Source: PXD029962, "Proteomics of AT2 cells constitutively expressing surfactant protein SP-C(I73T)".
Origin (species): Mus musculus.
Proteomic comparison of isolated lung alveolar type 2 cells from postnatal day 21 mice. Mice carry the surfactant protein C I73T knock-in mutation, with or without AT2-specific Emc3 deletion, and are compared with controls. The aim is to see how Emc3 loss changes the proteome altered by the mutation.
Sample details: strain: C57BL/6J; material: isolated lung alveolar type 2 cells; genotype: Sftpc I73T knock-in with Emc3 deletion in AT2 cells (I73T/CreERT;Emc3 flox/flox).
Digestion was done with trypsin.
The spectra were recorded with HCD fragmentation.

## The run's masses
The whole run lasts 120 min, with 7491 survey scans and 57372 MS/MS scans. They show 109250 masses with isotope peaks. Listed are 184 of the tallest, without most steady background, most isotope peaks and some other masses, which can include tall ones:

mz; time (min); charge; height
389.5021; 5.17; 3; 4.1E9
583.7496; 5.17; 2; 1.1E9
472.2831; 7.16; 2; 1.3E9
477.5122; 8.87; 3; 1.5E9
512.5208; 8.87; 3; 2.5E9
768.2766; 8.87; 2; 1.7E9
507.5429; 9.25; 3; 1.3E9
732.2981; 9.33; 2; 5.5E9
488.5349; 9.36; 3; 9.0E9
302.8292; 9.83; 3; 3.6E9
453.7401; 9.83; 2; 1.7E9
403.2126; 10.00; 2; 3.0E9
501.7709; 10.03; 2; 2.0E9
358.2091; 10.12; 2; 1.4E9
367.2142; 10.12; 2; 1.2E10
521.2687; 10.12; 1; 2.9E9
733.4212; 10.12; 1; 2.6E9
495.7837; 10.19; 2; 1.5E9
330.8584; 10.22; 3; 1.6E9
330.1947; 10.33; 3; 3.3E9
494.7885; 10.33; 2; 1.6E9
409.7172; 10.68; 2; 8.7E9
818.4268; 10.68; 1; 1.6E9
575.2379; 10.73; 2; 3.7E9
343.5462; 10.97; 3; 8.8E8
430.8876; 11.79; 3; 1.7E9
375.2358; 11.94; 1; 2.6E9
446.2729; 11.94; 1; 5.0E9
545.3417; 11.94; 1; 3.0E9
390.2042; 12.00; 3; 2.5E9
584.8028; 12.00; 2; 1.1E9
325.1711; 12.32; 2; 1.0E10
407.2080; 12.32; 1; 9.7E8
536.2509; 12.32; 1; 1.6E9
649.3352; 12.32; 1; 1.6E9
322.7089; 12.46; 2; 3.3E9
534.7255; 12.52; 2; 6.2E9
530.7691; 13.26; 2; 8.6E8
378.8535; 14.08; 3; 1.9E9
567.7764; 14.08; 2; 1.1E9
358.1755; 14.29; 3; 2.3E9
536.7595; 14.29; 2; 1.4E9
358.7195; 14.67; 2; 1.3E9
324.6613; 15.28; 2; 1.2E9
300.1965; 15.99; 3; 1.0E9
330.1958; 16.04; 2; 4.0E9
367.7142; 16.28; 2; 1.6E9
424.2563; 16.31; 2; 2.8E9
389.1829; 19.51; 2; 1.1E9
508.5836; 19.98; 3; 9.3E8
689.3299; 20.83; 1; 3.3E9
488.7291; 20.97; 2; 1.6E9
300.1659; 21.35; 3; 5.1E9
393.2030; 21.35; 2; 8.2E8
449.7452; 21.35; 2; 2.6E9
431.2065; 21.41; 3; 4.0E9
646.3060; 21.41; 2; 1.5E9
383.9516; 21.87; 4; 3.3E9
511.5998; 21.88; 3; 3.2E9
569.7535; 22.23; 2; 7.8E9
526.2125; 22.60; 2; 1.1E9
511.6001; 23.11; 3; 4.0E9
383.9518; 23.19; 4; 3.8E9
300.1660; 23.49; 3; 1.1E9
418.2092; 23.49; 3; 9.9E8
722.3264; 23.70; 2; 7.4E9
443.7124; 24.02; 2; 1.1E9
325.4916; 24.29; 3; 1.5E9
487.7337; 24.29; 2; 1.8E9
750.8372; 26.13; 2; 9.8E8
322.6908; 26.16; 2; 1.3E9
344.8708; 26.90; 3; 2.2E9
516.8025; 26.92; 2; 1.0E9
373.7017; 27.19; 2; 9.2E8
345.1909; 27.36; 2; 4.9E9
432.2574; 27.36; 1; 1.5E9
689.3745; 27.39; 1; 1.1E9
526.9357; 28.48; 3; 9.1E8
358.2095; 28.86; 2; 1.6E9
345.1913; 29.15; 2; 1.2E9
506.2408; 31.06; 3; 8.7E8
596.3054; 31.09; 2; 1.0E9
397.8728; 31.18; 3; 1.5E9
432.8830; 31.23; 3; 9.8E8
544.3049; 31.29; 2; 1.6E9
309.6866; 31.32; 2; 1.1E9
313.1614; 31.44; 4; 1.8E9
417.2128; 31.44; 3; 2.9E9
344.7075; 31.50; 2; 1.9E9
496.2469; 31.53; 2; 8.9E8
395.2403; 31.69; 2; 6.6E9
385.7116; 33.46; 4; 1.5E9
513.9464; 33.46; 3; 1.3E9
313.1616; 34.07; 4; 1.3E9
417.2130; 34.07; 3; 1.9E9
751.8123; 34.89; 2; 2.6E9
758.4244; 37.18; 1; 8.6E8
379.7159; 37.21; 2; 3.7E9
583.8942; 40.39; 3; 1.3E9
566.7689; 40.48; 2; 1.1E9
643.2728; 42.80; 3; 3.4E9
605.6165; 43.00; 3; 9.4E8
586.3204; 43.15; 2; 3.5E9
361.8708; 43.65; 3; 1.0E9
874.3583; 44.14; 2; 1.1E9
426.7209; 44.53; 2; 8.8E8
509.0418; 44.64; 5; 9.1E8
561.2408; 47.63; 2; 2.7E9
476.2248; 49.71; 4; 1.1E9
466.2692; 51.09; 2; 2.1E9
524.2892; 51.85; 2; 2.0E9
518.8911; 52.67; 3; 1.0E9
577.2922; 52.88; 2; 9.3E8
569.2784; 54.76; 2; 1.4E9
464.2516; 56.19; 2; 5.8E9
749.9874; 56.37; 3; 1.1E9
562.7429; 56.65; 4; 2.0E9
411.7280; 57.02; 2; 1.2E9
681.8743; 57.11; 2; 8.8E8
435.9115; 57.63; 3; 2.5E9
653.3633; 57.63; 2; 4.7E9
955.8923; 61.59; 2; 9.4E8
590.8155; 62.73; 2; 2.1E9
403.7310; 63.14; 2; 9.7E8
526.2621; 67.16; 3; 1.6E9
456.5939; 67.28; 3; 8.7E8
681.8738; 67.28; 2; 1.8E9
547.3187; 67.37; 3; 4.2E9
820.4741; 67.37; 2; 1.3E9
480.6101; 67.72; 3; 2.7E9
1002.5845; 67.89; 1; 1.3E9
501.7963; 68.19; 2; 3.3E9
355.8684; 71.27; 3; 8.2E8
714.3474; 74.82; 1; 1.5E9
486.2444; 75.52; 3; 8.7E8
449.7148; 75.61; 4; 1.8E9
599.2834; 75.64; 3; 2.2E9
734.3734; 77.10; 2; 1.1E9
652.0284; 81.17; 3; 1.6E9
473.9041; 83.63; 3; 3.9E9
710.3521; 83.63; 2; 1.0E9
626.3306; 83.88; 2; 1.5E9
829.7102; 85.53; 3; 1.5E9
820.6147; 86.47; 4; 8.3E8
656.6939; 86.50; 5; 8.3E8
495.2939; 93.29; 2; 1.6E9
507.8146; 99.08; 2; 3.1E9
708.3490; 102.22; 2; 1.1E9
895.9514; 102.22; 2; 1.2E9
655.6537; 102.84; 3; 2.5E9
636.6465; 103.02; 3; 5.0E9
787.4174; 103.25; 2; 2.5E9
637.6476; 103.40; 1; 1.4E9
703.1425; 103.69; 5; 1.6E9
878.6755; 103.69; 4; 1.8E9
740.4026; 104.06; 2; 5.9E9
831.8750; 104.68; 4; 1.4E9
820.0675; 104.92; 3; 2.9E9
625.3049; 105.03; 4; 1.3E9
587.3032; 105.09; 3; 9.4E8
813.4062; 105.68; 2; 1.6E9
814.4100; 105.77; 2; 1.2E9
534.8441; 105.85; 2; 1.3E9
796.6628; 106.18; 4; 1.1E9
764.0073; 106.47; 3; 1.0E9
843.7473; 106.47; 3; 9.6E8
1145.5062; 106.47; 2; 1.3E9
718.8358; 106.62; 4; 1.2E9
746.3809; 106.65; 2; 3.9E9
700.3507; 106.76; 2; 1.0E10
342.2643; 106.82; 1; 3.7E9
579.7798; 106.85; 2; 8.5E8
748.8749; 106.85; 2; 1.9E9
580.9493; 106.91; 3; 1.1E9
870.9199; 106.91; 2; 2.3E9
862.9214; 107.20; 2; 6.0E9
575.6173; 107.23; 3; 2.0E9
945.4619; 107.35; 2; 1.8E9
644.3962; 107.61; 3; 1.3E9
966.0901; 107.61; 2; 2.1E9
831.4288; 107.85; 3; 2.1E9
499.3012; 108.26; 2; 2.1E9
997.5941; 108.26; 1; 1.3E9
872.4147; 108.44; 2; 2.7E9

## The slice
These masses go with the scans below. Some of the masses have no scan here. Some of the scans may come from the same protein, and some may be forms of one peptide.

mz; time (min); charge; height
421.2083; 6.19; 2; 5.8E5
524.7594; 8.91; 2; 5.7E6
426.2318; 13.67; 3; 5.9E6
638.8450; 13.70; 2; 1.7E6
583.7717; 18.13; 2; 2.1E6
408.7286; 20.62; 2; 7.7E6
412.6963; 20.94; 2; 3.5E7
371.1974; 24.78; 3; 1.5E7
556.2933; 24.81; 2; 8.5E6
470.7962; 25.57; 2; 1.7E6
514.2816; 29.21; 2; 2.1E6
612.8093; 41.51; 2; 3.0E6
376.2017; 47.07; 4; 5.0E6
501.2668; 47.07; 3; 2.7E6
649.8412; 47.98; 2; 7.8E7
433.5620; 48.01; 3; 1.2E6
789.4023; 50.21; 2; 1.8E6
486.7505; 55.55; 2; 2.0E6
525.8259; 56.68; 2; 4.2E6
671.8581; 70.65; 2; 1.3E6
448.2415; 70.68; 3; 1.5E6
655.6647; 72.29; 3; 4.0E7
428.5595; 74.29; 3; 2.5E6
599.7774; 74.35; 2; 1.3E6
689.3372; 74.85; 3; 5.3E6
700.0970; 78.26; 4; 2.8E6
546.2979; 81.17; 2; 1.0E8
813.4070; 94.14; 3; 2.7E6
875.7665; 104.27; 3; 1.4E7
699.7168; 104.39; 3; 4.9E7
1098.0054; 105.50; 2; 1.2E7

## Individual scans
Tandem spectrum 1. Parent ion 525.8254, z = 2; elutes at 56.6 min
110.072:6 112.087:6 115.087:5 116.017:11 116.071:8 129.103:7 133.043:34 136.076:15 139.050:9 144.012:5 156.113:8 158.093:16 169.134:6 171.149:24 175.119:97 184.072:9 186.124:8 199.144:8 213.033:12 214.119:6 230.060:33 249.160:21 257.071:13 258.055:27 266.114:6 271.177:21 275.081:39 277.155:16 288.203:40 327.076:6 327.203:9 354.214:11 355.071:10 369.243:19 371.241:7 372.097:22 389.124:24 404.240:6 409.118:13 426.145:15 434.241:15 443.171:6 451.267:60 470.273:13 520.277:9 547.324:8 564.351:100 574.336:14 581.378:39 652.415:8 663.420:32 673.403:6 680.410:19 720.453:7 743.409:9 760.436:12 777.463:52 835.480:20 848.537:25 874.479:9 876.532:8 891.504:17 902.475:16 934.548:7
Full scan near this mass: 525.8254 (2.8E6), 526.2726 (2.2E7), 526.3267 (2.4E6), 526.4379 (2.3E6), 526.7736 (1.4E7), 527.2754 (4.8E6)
Match: VVDRPLPVR, 99%
What each peak is: 175.12 [y1], 371.24 [y3], 581.38 [y5], 369.24 [y6++], 199.14 [b2], 470.27 [b4], 680.41 [b6], 777.46 [b7], 876.53 [b8], 158.09 [y1-NH3], 354.21 [y3-NH3], 564.35 [y5-NH3], 720.45 [y6-NH3], 835.48 [y7-NH3], 934.55 [y8-NH3], 760.44 [b7-NH3], 171.15 [a2], 652.42 [a6], 848.54 [a8], 112.09 [imm R-NH3]

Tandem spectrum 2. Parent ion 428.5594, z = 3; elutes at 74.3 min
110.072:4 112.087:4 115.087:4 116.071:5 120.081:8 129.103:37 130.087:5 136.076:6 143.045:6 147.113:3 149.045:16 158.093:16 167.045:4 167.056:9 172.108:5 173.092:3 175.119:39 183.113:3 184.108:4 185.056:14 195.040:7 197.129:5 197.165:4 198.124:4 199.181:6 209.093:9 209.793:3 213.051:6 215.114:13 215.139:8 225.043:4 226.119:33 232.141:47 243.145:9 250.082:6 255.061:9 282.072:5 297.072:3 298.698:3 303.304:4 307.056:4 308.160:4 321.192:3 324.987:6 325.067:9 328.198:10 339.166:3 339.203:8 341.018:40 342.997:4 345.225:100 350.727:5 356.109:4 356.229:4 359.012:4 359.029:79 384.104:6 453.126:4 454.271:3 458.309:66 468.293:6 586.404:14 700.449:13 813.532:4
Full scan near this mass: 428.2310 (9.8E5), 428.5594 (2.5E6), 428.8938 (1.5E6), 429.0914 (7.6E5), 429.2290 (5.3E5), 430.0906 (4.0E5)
Match: N(-nh3)DEELNKLLGR, 75%
What each peak is: 175.12 [y1], 232.14 [y2], 345.23 [y3], 458.31 [y4], 586.40 [y5], 700.45 [y6], 350.73 [y6++], 813.53 [y7], 213.05 [b2], 158.09 [y1-NH3], 215.11 [y2-NH3], 328.20 [y3-NH3], 195.04 [b2-H2O], 325.07 [b3-NH3], 453.13 [b4-H2O], 185.06 [a2], 243.15 [int(NK)], 356.23 [int(LNK)], 112.09 [imm R-NH3]

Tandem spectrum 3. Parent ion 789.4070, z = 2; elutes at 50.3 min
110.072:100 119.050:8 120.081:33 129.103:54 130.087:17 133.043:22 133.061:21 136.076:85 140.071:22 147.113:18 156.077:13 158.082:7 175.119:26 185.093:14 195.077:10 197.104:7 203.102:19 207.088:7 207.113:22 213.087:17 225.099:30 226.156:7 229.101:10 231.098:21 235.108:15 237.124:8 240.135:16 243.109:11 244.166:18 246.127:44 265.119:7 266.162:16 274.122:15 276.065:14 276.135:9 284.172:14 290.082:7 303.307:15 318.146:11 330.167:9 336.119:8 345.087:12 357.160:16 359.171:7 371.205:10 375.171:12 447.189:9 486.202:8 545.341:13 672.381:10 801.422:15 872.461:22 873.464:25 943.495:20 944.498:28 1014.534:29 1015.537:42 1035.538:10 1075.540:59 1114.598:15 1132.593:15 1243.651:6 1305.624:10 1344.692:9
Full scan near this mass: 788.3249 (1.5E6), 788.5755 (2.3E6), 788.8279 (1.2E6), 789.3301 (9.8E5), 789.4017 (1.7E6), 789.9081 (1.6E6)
Match: AYTEVAAAEQQQLR, 90%
What each peak is: 175.12 [y1], 672.38 [y5], 801.42 [y6], 872.46 [y7], 943.50 [y8], 1014.53 [y9], 235.11 [b2], 318.15 [b3-H2O], 447.19 [b4-H2O], 207.11 [a2], 330.17 [int(TEV)], 136.08 [imm Y]

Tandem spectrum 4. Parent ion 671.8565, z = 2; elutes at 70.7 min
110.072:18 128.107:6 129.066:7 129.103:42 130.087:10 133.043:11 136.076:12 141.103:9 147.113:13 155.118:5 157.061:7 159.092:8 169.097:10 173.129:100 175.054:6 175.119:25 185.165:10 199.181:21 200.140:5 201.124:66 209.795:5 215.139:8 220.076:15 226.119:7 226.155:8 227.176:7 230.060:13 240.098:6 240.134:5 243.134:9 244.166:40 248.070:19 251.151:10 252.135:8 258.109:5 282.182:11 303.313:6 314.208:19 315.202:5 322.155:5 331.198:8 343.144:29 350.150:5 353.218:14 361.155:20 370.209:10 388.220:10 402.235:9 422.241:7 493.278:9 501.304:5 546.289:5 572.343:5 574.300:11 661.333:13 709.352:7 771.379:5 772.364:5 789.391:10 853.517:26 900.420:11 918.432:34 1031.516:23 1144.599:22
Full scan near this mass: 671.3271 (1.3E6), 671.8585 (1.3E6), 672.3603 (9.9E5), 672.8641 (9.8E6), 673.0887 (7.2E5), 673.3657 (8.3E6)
Match: C(cam)SLEPALAVSAPK, 99%
What each peak is: 147.11 [y1], 244.17 [y2], 315.20 [y3], 402.24 [y4], 501.30 [y5], 572.34 [y6], 853.52 [y9], 248.07 [b2], 361.16 [b3], 771.38 [b7], 129.10 [y1-H2O], 130.09 [y1-NH3], 226.16 [y2-H2O], 230.06 [b2-H2O], 343.14 [b3-H2O], 133.04 [a1], 220.08 [a2], 282.18 [int(PAL)], 353.22 [int(PALA)]

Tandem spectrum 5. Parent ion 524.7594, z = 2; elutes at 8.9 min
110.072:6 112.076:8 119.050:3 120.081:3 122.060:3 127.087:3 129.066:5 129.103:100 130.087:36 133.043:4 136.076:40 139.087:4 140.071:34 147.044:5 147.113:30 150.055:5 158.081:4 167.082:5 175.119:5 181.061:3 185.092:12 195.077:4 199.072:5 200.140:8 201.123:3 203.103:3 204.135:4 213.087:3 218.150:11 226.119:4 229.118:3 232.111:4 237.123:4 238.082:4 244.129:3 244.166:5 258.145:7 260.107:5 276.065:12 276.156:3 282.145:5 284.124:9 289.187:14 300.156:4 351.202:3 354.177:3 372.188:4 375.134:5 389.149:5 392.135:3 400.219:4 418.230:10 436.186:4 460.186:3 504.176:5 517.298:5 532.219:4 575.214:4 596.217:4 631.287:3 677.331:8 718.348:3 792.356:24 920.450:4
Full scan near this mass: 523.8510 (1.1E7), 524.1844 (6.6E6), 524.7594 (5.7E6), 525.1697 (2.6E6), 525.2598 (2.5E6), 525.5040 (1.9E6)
Match: GAKDC(cam)VEAAK, 99%
What each peak is: 147.11 [y1], 218.15 [y2], 289.19 [y3], 418.23 [y4], 517.30 [y5], 677.33 [y6], 792.36 [y7], 920.45 [y8], 129.07 [b2], 372.19 [b4], 532.22 [b5], 631.29 [b6], 129.10 [y1-H2O], 130.09 [y1-NH3], 200.14 [y2-H2O], 201.12 [y2-NH3], 400.22 [y4-H2O], 354.18 [b4-H2O], 282.15 [int(VEA-H2O)], 300.16 [int(VEA)], 375.13 [int(DC(cam)V)], 389.15 [int(C(cam)VE)], 460.19 [int(C(cam)VEA)], 504.18 [int(DC(cam)VE)], 133.04 [imm C(cam)]

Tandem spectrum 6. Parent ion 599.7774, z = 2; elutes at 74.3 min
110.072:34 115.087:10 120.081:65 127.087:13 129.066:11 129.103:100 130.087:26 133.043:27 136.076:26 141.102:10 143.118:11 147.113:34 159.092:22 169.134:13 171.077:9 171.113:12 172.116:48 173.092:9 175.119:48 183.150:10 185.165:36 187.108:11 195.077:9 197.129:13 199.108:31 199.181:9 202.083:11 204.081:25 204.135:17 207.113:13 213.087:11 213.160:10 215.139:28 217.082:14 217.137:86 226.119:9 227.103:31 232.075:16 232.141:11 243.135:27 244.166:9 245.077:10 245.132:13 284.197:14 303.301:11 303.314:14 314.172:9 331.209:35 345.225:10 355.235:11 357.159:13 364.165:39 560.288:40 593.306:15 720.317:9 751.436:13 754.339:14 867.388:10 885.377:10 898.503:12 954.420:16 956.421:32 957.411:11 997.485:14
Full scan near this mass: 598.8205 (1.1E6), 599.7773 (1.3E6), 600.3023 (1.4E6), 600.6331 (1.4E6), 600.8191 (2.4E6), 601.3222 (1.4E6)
Match: MISFC(cam)PVC(cam)GK, 99%
What each peak is: 147.11 [y1], 204.14 [y2], 364.17 [y3], 560.29 [y5], 720.32 [y6], 867.39 [y7], 954.42 [y8], 245.13 [b2], 129.10 [y1-H2O], 130.09 [y1-NH3], 187.11 [y2-NH3], 217.14 [a2], 357.16 [int(C(cam)PV)], 120.08 [imm F], 133.04 [imm C(cam)]

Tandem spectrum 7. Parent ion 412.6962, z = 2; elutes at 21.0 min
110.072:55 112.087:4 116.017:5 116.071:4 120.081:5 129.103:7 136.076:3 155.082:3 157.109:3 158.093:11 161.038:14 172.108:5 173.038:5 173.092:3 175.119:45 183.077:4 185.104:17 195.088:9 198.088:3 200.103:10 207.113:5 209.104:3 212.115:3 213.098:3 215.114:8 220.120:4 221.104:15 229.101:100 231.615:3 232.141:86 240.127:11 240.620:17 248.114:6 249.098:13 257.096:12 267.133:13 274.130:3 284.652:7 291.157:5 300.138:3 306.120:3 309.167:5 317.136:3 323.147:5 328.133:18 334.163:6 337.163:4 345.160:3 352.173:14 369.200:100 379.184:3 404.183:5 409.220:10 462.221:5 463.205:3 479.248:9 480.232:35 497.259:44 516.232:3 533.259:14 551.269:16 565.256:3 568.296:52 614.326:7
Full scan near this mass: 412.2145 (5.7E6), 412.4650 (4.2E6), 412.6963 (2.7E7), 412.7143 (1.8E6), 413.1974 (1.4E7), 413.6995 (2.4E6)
Match: C(pyrocam)LAQHGR, 75%
What each peak is: 175.12 [y1], 232.14 [y2], 369.20 [y3], 497.26 [y4], 568.30 [y5], 284.65 [y5++], 257.10 [b2], 328.13 [b3], 157.11 [y1-H2O], 158.09 [y1-NH3], 215.11 [y2-NH3], 352.17 [y3-NH3], 479.25 [y4-H2O], 480.23 [y4-NH3], 240.62 [y4-NH3++], 551.27 [y5-NH3], 116.02 [a1], 229.10 [a2], 300.14 [a3], 404.18 [precursor-NH3++], 172.11 [int(AQ-CO)], 195.09 [int(HG)], 200.10 [int(AQ)], 323.15 [int(QHG)], 337.16 [int(AQH)], 110.07 [imm H], 112.09 [imm R-NH3]

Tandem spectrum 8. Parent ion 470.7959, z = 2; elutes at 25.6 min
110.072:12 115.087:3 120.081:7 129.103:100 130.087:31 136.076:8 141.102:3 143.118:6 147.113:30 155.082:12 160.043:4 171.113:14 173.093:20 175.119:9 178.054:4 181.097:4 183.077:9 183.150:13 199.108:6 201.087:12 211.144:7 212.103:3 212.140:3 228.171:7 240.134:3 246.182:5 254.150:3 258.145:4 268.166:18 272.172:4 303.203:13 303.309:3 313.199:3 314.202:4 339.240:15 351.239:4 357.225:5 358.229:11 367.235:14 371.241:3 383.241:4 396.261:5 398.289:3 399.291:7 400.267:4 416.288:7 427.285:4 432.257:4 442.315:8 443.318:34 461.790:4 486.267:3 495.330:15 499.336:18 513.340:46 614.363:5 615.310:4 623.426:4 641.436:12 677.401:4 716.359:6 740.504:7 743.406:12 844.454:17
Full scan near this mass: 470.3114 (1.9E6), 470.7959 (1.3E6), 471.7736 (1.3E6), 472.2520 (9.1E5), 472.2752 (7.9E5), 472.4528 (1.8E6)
Match: EAVKPLGVK, 99%
What each peak is: 147.11 [y1], 246.18 [y2], 303.20 [y3], 416.29 [y4], 513.34 [y5], 641.44 [y6], 740.50 [y7], 201.09 [b2], 129.10 [y1-H2O], 130.09 [y1-NH3], 228.17 [y2-H2O], 183.08 [b2-H2O], 254.15 [b5-H2O++], 677.40 [b7-H2O], 173.09 [a2], 461.79 [precursor-H2O++], 268.17 [int(PLG)], 339.24 [int(KPL)], 367.24 [int(PLGV)], 396.26 [int(AVKP)]

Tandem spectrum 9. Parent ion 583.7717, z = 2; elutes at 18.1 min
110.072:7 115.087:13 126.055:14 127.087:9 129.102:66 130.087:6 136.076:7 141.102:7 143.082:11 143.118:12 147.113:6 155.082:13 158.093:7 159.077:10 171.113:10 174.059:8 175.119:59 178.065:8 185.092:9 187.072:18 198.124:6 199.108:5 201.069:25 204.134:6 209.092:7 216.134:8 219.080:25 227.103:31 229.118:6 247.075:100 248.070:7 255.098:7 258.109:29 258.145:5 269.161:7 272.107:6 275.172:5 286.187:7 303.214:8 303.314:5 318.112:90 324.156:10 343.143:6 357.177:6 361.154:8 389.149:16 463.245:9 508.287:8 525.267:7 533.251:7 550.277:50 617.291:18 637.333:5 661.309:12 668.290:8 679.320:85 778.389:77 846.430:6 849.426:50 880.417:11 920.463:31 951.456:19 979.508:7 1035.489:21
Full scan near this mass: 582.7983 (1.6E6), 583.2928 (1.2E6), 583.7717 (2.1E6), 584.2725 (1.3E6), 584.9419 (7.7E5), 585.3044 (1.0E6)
Match: MDAAVESC(cam)KR, 99%
What each peak is: 175.12 [y1], 303.21 [y2], 463.25 [y3], 550.28 [y4], 679.32 [y5], 778.39 [y6], 849.43 [y7], 920.46 [y8], 1035.49 [y9], 247.08 [b2], 318.11 [b3], 389.15 [b4], 158.09 [y1-NH3], 286.19 [y2-NH3], 533.25 [y4-NH3], 661.31 [y5-H2O], 219.08 [a2], 361.15 [a4], 115.09 [int(AA-CO)], 143.08 [int(AA)], 143.12 [int(AV-CO)], 159.08 [int(DA-CO)], 171.11 [int(AV)], 187.07 [int(DA)], 229.12 [int(VE)], 248.07 [int(SC(cam))], 258.11 [int(DAA)], 357.18 [int(DAAV)]

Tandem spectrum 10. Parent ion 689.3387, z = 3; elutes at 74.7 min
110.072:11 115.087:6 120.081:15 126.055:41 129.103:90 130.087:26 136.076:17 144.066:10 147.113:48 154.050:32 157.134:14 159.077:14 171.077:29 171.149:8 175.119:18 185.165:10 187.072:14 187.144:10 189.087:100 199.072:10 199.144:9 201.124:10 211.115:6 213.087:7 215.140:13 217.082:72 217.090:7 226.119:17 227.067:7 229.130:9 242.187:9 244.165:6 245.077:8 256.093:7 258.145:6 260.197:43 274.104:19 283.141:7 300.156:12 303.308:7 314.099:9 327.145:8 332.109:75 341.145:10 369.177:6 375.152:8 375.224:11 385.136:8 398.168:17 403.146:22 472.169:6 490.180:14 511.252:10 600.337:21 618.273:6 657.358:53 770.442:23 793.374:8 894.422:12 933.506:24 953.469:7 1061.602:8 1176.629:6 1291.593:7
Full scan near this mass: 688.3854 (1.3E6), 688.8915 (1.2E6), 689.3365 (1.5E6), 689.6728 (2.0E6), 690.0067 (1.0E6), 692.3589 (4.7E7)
Match: SEDAITGDTDKYLGPQDLK, 99%
What each peak is: 147.11 [y1], 260.20 [y2], 375.22 [y3], 600.34 [y5], 657.36 [y6], 770.44 [y7], 933.51 [y8], 1061.60 [y9], 1176.63 [y10], 217.08 [b2], 332.11 [b3], 403.15 [b4], 129.10 [y1-H2O], 130.09 [y1-NH3], 242.19 [y2-H2O], 199.07 [b2-H2O], 314.10 [b3-H2O], 385.14 [b4-H2O], 189.09 [a2], 375.15 [a4], 159.08 [int(TG)], 187.07 [int(DA)], 187.14 [int(IT-CO)], 215.14 [int(IT)], 226.12 [int(PQ)], 227.07 [int(ED-H2O)], 245.08 [int(ED)], 256.09 [int(TGD-H2O)], 274.10 [int(TGD)], 283.14 [int(GPQ)], 300.16 [int(DAI)], 341.15 [int(PQD)], 398.17 [int(GPQD)], 136.08 [imm Y]

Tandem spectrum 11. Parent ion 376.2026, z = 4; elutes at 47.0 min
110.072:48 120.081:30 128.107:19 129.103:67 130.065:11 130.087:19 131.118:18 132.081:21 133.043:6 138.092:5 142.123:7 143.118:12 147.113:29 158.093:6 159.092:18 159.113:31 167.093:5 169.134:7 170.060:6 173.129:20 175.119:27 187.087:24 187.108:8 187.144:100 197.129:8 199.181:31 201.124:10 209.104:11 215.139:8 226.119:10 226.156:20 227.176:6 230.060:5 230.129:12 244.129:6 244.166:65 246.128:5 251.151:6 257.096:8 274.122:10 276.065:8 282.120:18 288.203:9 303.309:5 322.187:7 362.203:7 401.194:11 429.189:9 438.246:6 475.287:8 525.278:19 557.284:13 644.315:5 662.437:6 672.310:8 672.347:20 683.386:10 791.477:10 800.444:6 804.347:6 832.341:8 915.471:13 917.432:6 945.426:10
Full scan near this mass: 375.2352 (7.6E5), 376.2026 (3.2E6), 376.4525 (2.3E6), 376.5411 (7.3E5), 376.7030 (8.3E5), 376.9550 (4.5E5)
Match: VTILC(cam)DKFSGHPK, 99%
What each peak is: 147.11 [y1], 244.17 [y2], 438.25 [y4], 525.28 [y5], 672.35 [y6], 800.44 [y7], 915.47 [y8], 201.12 [b2], 129.10 [y1-H2O], 130.09 [y1-NH3], 226.16 [y2-H2O], 173.13 [a2], 282.12 [int(SGH)], 429.19 [int(FSGH)], 110.07 [imm H], 120.08 [imm F], 133.04 [imm C(cam)]

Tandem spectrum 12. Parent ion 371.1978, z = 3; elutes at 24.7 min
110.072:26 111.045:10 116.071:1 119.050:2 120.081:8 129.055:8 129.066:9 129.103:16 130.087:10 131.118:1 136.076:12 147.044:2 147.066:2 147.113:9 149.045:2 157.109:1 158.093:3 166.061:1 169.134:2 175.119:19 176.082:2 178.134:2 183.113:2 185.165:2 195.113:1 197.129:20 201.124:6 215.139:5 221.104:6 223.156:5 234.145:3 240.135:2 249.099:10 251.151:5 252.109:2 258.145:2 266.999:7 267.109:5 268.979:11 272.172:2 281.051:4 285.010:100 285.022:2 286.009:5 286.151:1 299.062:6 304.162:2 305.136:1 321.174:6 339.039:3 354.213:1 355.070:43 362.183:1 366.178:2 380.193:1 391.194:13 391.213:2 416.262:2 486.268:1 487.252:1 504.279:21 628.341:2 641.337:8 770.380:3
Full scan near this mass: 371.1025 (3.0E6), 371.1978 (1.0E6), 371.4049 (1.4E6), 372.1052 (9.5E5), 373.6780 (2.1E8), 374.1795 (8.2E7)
Match: EIVEHLSER, 99%
What each peak is: 175.12 [y1], 304.16 [y2], 391.19 [y3], 504.28 [y4], 641.34 [y5], 321.17 [y5++], 770.38 [y6], 157.11 [y1-H2O], 158.09 [y1-NH3], 286.15 [y2-H2O], 486.27 [y4-H2O], 487.25 [y4-NH3], 215.14 [a2], 362.18 [int(EHL-H2O)], 366.18 [int(VEH)], 380.19 [int(EHL)], 110.07 [imm H]

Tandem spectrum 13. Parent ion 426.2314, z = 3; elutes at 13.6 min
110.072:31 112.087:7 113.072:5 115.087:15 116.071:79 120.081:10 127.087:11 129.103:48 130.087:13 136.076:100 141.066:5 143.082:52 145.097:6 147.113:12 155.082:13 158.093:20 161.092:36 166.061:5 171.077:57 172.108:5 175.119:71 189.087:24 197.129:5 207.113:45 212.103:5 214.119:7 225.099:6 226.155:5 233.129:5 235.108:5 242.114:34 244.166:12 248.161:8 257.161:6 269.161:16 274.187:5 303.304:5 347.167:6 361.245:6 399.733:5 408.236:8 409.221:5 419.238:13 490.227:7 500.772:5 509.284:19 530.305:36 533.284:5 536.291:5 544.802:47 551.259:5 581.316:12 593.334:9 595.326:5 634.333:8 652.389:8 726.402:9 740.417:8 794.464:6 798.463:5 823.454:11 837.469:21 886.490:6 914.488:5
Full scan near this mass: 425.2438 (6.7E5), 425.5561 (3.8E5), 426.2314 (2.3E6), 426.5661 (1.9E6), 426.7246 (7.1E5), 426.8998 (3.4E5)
Match: STAYPGR(me)GAQVR, 85%
What each peak is: 175.12 [y1], 274.19 [y2], 530.31 [y5], 509.28 [y9++], 544.80 [y10++], 595.33 [y11++], 189.09 [b2], 158.09 [y1-NH3], 257.16 [y2-NH3], 740.42 [y7-NH3], 837.47 [y8-NH3], 419.24 [y8-NH3++], 500.77 [y9-NH3++], 536.29 [y10-NH3++], 171.08 [b2-H2O], 242.11 [b3-H2O], 161.09 [a2], 127.09 [int(PG-CO)], 155.08 [int(PG)], 207.11 [int(AY-CO)], 235.11 [int(AY)], 581.32 [int(PGR(me)GAQ)], 112.09 [imm R-NH3], 136.08 [imm Y]

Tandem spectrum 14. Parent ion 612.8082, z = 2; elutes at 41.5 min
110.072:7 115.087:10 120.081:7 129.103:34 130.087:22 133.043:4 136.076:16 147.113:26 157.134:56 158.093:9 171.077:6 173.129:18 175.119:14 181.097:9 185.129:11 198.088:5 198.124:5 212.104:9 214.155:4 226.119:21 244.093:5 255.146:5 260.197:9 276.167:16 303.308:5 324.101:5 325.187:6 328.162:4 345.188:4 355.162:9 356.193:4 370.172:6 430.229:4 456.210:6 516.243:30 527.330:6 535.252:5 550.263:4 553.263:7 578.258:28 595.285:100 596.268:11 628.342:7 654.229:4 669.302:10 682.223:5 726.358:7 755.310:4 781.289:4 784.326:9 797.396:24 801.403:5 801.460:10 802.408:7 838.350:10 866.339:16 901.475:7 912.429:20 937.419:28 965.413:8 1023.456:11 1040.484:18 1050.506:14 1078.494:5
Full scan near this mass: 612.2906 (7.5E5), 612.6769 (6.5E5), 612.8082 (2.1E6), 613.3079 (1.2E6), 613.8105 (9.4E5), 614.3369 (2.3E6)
Match: no confident match

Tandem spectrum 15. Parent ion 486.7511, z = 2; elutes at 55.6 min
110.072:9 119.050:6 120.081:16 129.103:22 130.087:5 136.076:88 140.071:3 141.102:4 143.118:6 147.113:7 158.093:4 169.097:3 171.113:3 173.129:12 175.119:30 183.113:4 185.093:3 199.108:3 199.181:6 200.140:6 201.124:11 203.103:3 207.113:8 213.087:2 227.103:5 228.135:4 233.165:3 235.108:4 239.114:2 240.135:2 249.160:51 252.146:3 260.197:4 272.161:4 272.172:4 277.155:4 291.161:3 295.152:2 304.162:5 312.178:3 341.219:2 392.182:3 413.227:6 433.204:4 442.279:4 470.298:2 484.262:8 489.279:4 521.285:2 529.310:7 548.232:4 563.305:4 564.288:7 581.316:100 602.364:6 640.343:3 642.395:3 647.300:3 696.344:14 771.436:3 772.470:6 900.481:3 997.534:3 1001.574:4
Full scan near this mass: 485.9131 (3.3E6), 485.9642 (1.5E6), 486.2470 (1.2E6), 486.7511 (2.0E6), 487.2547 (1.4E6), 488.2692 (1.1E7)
Match: YIDPATHR, 99%
What each peak is: 175.12 [y1], 312.18 [y2], 413.23 [y3], 484.26 [y4], 581.32 [y5], 291.16 [y5++], 696.34 [y6], 277.16 [b2], 392.18 [b3], 158.09 [y1-NH3], 295.15 [y2-NH3], 563.31 [y5-H2O], 564.29 [y5-NH3], 249.16 [a2], 141.10 [int(PA-CO)], 169.10 [int(PA)], 185.09 [int(DP-CO)], 213.09 [int(DP)], 239.11 [int(TH)], 110.07 [imm H], 136.08 [imm Y]

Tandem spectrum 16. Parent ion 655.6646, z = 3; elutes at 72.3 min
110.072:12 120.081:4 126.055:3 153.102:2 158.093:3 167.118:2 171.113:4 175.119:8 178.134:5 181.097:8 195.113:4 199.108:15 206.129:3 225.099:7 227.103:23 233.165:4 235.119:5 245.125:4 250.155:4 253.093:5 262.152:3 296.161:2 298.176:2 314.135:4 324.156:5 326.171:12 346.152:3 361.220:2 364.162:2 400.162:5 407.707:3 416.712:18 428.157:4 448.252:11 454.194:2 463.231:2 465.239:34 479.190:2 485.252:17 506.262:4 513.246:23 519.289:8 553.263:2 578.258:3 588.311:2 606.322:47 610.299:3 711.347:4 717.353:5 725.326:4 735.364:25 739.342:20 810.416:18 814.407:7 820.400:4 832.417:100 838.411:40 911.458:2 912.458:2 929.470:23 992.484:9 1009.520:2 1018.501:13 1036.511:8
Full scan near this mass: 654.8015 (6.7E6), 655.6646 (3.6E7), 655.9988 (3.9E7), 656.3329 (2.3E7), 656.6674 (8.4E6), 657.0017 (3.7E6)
Match: LFDHPEVPTPPESASVSR, 99%
What each peak is: 175.12 [y1], 262.15 [y2], 361.22 [y3], 448.25 [y4], 519.29 [y5], 606.32 [y6], 735.36 [y7], 832.42 [y8], 416.71 [y8++], 929.47 [y9], 465.24 [y9++], 513.25 [b4], 610.30 [b5], 739.34 [b6], 838.41 [b7], 1036.51 [b9], 158.09 [y1-NH3], 245.13 [y2-NH3], 588.31 [y6-H2O], 717.35 [y7-H2O], 814.41 [y8-H2O], 407.71 [y8-H2O++], 911.46 [y9-H2O], 820.40 [b7-H2O], 1018.50 [b9-H2O], 233.17 [a2], 485.25 [a4], 711.35 [a6], 810.42 [a7], 167.12 [int(PP-CO)], 171.11 [int(PT-CO)], 181.10 [int(PT-H2O)], 195.11 [int(PP)], 199.11 [int(PT)], 225.10 [int(DH-CO)], 227.10 [int(PE)], 235.12 [int(HP)], 253.09 [int(DH)], 296.16 [int(PTP)], 298.18 [int(VPT)], 314.14 [int(PES)], 324.16 [int(PPE)], 326.17 [int(PEV)], 346.15 [int(HPE-H2O)], 364.16 [int(HPE)], 400.16 [int(FDH)], 463.23 [int(HPEV)], 479.19 [int(DHPE)], 110.07 [imm H], 120.08 [imm F], 912.46 [y9-H2O isotope]

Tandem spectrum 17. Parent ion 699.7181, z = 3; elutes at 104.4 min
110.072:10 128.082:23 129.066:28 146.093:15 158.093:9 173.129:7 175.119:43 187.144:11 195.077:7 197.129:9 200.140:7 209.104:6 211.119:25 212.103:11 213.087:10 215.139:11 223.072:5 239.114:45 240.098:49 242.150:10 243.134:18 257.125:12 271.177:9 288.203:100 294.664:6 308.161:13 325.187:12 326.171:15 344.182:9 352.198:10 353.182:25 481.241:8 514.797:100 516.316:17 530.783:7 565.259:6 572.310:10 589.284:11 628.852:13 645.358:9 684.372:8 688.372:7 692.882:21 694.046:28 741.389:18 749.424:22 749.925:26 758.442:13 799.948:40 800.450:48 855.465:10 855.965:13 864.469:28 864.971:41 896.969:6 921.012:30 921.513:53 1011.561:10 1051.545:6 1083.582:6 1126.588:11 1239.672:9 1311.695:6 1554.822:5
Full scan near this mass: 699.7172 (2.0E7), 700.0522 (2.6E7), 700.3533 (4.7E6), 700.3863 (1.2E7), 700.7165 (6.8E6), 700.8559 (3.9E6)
Match: QQLETLQLDGGRLEVELR, 99%
What each peak is: 175.12 [y1], 288.20 [y2], 516.32 [y4], 645.36 [y5], 758.44 [y6], 514.80 [y9++], 572.31 [y10++], 628.85 [y11++], 692.88 [y12++], 749.42 [y13++], 799.95 [y14++], 864.47 [y15++], 921.01 [y16++], 257.13 [b2], 158.09 [y1-NH3], 271.18 [y2-NH3], 1011.56 [y9-NH3], 1239.67 [y11-NH3], 684.37 [y12-NH3++], 855.47 [y15-H2O++], 239.11 [b2-H2O], 240.10 [b2-NH3], 352.20 [b3-H2O], 353.18 [b3-NH3], 481.24 [b4-H2O], 1051.55 [b9-H2O], 694.05 [precursor-NH3+++], 187.14 [int(TL-CO)], 197.13 [int(TL-H2O)], 215.14 [int(TL)], 242.15 [int(QL)], 243.13 [int(LE)], 326.17 [int(LET-H2O)], 344.18 [int(LET)], 749.93 [y13++ isotope], 800.45 [y14++ isotope], 855.97 [y15-H2O++ isotope], 864.97 [y15++ isotope], 921.51 [y16++ isotope]

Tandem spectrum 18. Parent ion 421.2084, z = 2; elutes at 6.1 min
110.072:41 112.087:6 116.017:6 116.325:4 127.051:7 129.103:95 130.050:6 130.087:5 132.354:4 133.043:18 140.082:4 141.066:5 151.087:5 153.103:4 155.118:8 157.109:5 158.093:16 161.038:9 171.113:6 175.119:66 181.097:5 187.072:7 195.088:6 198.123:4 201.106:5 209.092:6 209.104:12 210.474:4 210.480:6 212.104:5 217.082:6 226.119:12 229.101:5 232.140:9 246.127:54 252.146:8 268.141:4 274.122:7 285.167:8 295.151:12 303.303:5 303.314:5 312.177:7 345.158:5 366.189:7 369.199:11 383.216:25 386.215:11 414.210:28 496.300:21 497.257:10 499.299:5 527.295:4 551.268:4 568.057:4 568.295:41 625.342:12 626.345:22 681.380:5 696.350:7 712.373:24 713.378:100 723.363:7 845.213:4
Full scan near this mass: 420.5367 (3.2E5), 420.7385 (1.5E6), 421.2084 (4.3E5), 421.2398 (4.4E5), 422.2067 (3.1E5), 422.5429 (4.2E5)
Match: C(cam)LAQHGR, 99%
What each peak is: 175.12 [y1], 232.14 [y2], 369.20 [y3], 497.26 [y4], 568.30 [y5], 681.38 [y6], 274.12 [b2], 345.16 [b3], 157.11 [y1-H2O], 158.09 [y1-NH3], 551.27 [y5-NH3], 133.04 [a1], 246.13 [a2], 110.07 [imm H], 112.09 [imm R-NH3]

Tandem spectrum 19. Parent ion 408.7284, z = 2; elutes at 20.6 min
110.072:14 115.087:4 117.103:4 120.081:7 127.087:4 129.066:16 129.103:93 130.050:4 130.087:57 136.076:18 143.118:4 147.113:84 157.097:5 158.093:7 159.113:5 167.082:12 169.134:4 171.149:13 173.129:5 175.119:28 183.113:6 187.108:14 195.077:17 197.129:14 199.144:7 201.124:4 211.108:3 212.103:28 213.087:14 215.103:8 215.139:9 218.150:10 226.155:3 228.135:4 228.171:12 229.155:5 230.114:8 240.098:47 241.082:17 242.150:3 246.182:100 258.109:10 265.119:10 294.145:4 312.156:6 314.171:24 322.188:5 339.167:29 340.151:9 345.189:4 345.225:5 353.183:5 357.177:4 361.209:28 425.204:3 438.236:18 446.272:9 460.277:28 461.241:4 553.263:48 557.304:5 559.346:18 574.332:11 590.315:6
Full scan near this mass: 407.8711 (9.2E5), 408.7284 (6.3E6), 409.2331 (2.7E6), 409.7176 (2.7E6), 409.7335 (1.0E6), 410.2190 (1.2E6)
Match: QEVVDVK, 99%
What each peak is: 147.11 [y1], 246.18 [y2], 361.21 [y3], 460.28 [y4], 559.35 [y5], 258.11 [b2], 357.18 [b3], 129.10 [y1-H2O], 130.09 [y1-NH3], 228.17 [y2-H2O], 229.16 [y2-NH3], 240.10 [b2-H2O], 241.08 [b2-NH3], 339.17 [b3-H2O], 340.15 [b3-NH3], 438.24 [b4-H2O], 553.26 [b5-H2O], 230.11 [a2], 171.15 [int(VV-CO)], 187.11 [int(VD-CO)], 199.14 [int(VV)], 215.10 [int(VD)], 314.17 [int(VVD)]

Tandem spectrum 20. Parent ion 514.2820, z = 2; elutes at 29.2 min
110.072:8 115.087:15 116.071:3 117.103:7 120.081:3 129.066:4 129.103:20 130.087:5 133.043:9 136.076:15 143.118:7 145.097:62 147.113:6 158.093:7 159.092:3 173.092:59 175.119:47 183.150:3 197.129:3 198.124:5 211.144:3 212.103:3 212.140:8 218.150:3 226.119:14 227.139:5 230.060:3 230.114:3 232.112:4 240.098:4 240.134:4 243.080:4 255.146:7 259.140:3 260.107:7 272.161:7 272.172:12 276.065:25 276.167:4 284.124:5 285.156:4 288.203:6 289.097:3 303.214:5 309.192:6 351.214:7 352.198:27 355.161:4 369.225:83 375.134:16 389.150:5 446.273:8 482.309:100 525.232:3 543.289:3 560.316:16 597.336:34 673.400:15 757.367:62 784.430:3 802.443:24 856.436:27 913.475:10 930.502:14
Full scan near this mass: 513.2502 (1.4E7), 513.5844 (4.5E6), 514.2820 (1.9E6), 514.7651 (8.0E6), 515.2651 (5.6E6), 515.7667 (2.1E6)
Match: PQELNGITR, 99%
What each peak is: 175.12 [y1], 276.17 [y2], 446.27 [y4], 560.32 [y5], 673.40 [y6], 802.44 [y7], 930.50 [y8], 226.12 [b2], 355.16 [b3], 158.09 [y1-NH3], 259.14 [y2-NH3], 543.29 [y5-NH3], 784.43 [y7-H2O], 913.48 [y8-NH3], 198.12 [a2]

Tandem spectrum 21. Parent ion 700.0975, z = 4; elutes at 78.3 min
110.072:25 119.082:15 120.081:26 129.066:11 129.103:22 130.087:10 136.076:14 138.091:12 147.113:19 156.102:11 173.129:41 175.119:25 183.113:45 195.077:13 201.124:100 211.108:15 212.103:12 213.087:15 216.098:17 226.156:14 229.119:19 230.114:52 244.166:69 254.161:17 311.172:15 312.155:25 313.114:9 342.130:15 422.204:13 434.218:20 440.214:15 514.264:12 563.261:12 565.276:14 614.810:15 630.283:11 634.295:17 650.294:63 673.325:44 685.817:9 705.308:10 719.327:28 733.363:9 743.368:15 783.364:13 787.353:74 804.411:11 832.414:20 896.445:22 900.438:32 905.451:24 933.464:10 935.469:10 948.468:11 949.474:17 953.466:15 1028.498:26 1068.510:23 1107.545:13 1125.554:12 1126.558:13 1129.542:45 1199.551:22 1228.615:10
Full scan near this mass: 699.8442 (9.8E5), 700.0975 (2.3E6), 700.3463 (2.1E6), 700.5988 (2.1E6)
Match: EVTQIERDPGLDSQVTQLHSEMQR selected as M+1, 90%
What each peak is: 175.12 [y1], 434.22 [y3], 563.26 [y4], 650.29 [y5], 787.35 [y6], 900.44 [y7], 1028.50 [y8], 1129.54 [y9], 565.28 [y9++], 1228.62 [y10], 614.81 [y10++], 229.12 [b2], 1125.55 [b10], 211.11 [b2-H2O], 312.16 [b3-H2O], 440.21 [b4-H2O], 953.47 [b8-H2O], 1107.55 [b10-H2O], 201.12 [a2], 212.10 [int(TQ-H2O)], 213.09 [int(DP)], 216.10 [int(SQ)], 230.11 [int(TQ)], 514.26 [int(IERD)], 110.07 [imm H], 1126.56 [b10 isotope]

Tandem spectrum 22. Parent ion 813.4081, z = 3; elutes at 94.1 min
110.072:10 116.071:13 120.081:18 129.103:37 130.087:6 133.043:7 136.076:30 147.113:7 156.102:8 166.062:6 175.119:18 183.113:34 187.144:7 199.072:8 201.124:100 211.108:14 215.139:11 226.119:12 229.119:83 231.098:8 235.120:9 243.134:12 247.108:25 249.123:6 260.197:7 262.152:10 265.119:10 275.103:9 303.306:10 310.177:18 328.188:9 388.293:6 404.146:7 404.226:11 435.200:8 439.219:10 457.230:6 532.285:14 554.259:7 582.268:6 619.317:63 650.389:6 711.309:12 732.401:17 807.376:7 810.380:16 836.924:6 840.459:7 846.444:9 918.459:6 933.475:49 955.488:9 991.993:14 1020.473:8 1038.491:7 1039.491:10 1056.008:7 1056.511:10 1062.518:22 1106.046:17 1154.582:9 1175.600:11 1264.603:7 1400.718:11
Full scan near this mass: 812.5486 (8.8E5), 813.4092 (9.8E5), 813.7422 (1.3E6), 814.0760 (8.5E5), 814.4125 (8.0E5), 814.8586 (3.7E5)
Match: EVVEFYRDPQLESNLSQAASR, 99%
What each peak is: 175.12 [y1], 262.15 [y2], 404.23 [y4], 532.29 [y5], 619.32 [y6], 732.40 [y7], 846.44 [y8], 933.48 [y9], 1062.52 [y10], 1175.60 [y11], 1400.72 [y13], 1056.01 [y18++], 229.12 [b2], 328.19 [b3], 457.23 [b4], 1038.49 [b8], 211.11 [b2-H2O], 310.18 [b3-H2O], 439.22 [b4-H2O], 1020.47 [b8-H2O], 201.12 [a2], 215.14 [int(LE-CO)], 226.12 [int(PQ)], 243.13 [int(LE)], 435.20 [int(YRD)], 582.27 [int(FYRD)], 120.08 [imm F], 136.08 [imm Y], 1056.51 [y18++ isotope]

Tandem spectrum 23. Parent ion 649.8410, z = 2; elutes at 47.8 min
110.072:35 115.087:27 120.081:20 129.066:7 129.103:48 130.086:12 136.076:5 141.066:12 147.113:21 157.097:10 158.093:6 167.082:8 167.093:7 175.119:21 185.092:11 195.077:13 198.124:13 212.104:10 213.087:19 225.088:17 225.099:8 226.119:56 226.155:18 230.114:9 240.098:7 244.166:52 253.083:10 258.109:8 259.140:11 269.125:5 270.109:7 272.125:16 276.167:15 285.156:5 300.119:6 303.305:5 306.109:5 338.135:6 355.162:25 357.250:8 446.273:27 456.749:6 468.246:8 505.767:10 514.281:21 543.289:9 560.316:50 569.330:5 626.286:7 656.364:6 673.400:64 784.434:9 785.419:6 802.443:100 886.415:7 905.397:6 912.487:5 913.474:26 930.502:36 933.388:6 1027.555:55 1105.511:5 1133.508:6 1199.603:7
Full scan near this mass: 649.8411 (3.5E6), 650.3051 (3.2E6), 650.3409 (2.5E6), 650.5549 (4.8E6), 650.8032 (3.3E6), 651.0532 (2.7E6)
Relative to scan 20, this peptide measures about 271.12 Da heavier. Shared peaks include scan 20's y1, y2, y4, y5, y6, y7 and y8.
Match: VGDPQELNGITR, 99%
What each peak is: 175.12 [y1], 276.17 [y2], 446.27 [y4], 560.32 [y5], 673.40 [y6], 802.44 [y7], 930.50 [y8], 1027.56 [y9], 514.28 [y9++], 1199.60 [y11], 157.10 [b2], 272.13 [b3], 158.09 [y1-NH3], 259.14 [y2-NH3], 543.29 [y5-NH3], 784.43 [y7-H2O], 785.42 [y7-NH3], 912.49 [y8-H2O], 913.47 [y8-NH3], 456.75 [y8-H2O++], 505.77 [y9-NH3++], 129.10 [a2], 185.09 [int(DP-CO)], 198.12 [int(PQ-CO)], 213.09 [int(DP)], 226.12 [int(PQ)], 230.11 [int(QE-CO)], 240.10 [int(QE-H2O)], 258.11 [int(QE)], 270.11 [int(GDP)], 285.16 [int(LNG)], 355.16 [int(PQE)], 468.25 [int(PQEL)]

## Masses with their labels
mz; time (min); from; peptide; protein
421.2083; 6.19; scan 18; C(cam)LAQHGR; Fasn
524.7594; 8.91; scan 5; GAKDC(cam)VEAAK; Hdlbp
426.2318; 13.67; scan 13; STAYPGR(me)GAQVR; Krt7 (or a close relative)
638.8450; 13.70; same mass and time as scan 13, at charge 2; STAYPGR(me)GAQVR; Krt7 (or a close relative)
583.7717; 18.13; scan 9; MDAAVESC(cam)KR; Aldh6a1
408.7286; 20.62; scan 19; QEVVDVK; Erap1
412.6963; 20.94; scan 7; C(pyrocam)LAQHGR (uncertain); Fasn, if the peptide is right
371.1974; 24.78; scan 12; EIVEHLSER; Ugt1a6
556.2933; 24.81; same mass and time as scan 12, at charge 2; EIVEHLSER; Ugt1a6
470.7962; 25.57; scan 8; EAVKPLGVK; Fasn
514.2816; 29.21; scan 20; PQELNGITR; Fasn
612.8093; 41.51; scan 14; unlabelled; -
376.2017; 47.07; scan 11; VTILC(cam)DKFSGHPK; Pabpn1 (or a close relative)
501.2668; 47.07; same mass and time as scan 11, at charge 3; VTILC(cam)DKFSGHPK; Pabpn1 (or a close relative)
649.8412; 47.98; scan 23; VGDPQELNGITR; Fasn
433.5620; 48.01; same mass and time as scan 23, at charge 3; VGDPQELNGITR; Fasn
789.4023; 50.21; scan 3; AYTEVAAAEQQQLR; Evpl
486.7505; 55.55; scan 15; YIDPATHR; Fasn
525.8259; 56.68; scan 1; VVDRPLPVR; Fasn
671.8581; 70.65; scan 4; C(cam)SLEPALAVSAPK; Evpl
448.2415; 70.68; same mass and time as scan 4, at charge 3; C(cam)SLEPALAVSAPK; Evpl
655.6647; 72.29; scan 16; LFDHPEVPTPPESASVSR; Fasn
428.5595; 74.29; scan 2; N(-nh3)DEELNKLLGR (uncertain); H2aj (or a close relative), if the peptide is right
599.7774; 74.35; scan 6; MISFC(cam)PVC(cam)GK; Vrk3
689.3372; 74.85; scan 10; SEDAITGDTDKYLGPQDLK; Ank3
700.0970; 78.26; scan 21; EVTQIERDPGLDSQVTQLHSEMQR selected as M+1; Evpl
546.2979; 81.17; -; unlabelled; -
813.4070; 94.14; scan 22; EVVEFYRDPQLESNLSQAASR; Evpl
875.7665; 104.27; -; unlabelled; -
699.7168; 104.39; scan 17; QQLETLQLDGGRLEVELR; Krt7 (or a close relative)
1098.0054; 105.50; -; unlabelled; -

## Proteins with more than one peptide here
- Scans 1, 8, 15, 16, 18, 20 and 23: 7 peptides of Fatty acid synthase (Fasn, P19096). These scans cover residues 299-310, 376-384, 525-533, 968-985, 1057-1064 and 1752-1758 of its 2504 residues. Scan 7 may belong here too.
- Scans 3, 4, 21 and 22: 4 peptides of Envoplakin (Evpl, Q9D952). These scans cover residues 830-842, 863-876, 959-979 and 1019-1042 of its 2035 residues.
- Scans 13 and 17: 2 peptides of Keratin, type II cytoskeletal 7 (Krt7, Q9DCV7). These scans cover residues 9-20 and 144-161 of its 457 residues.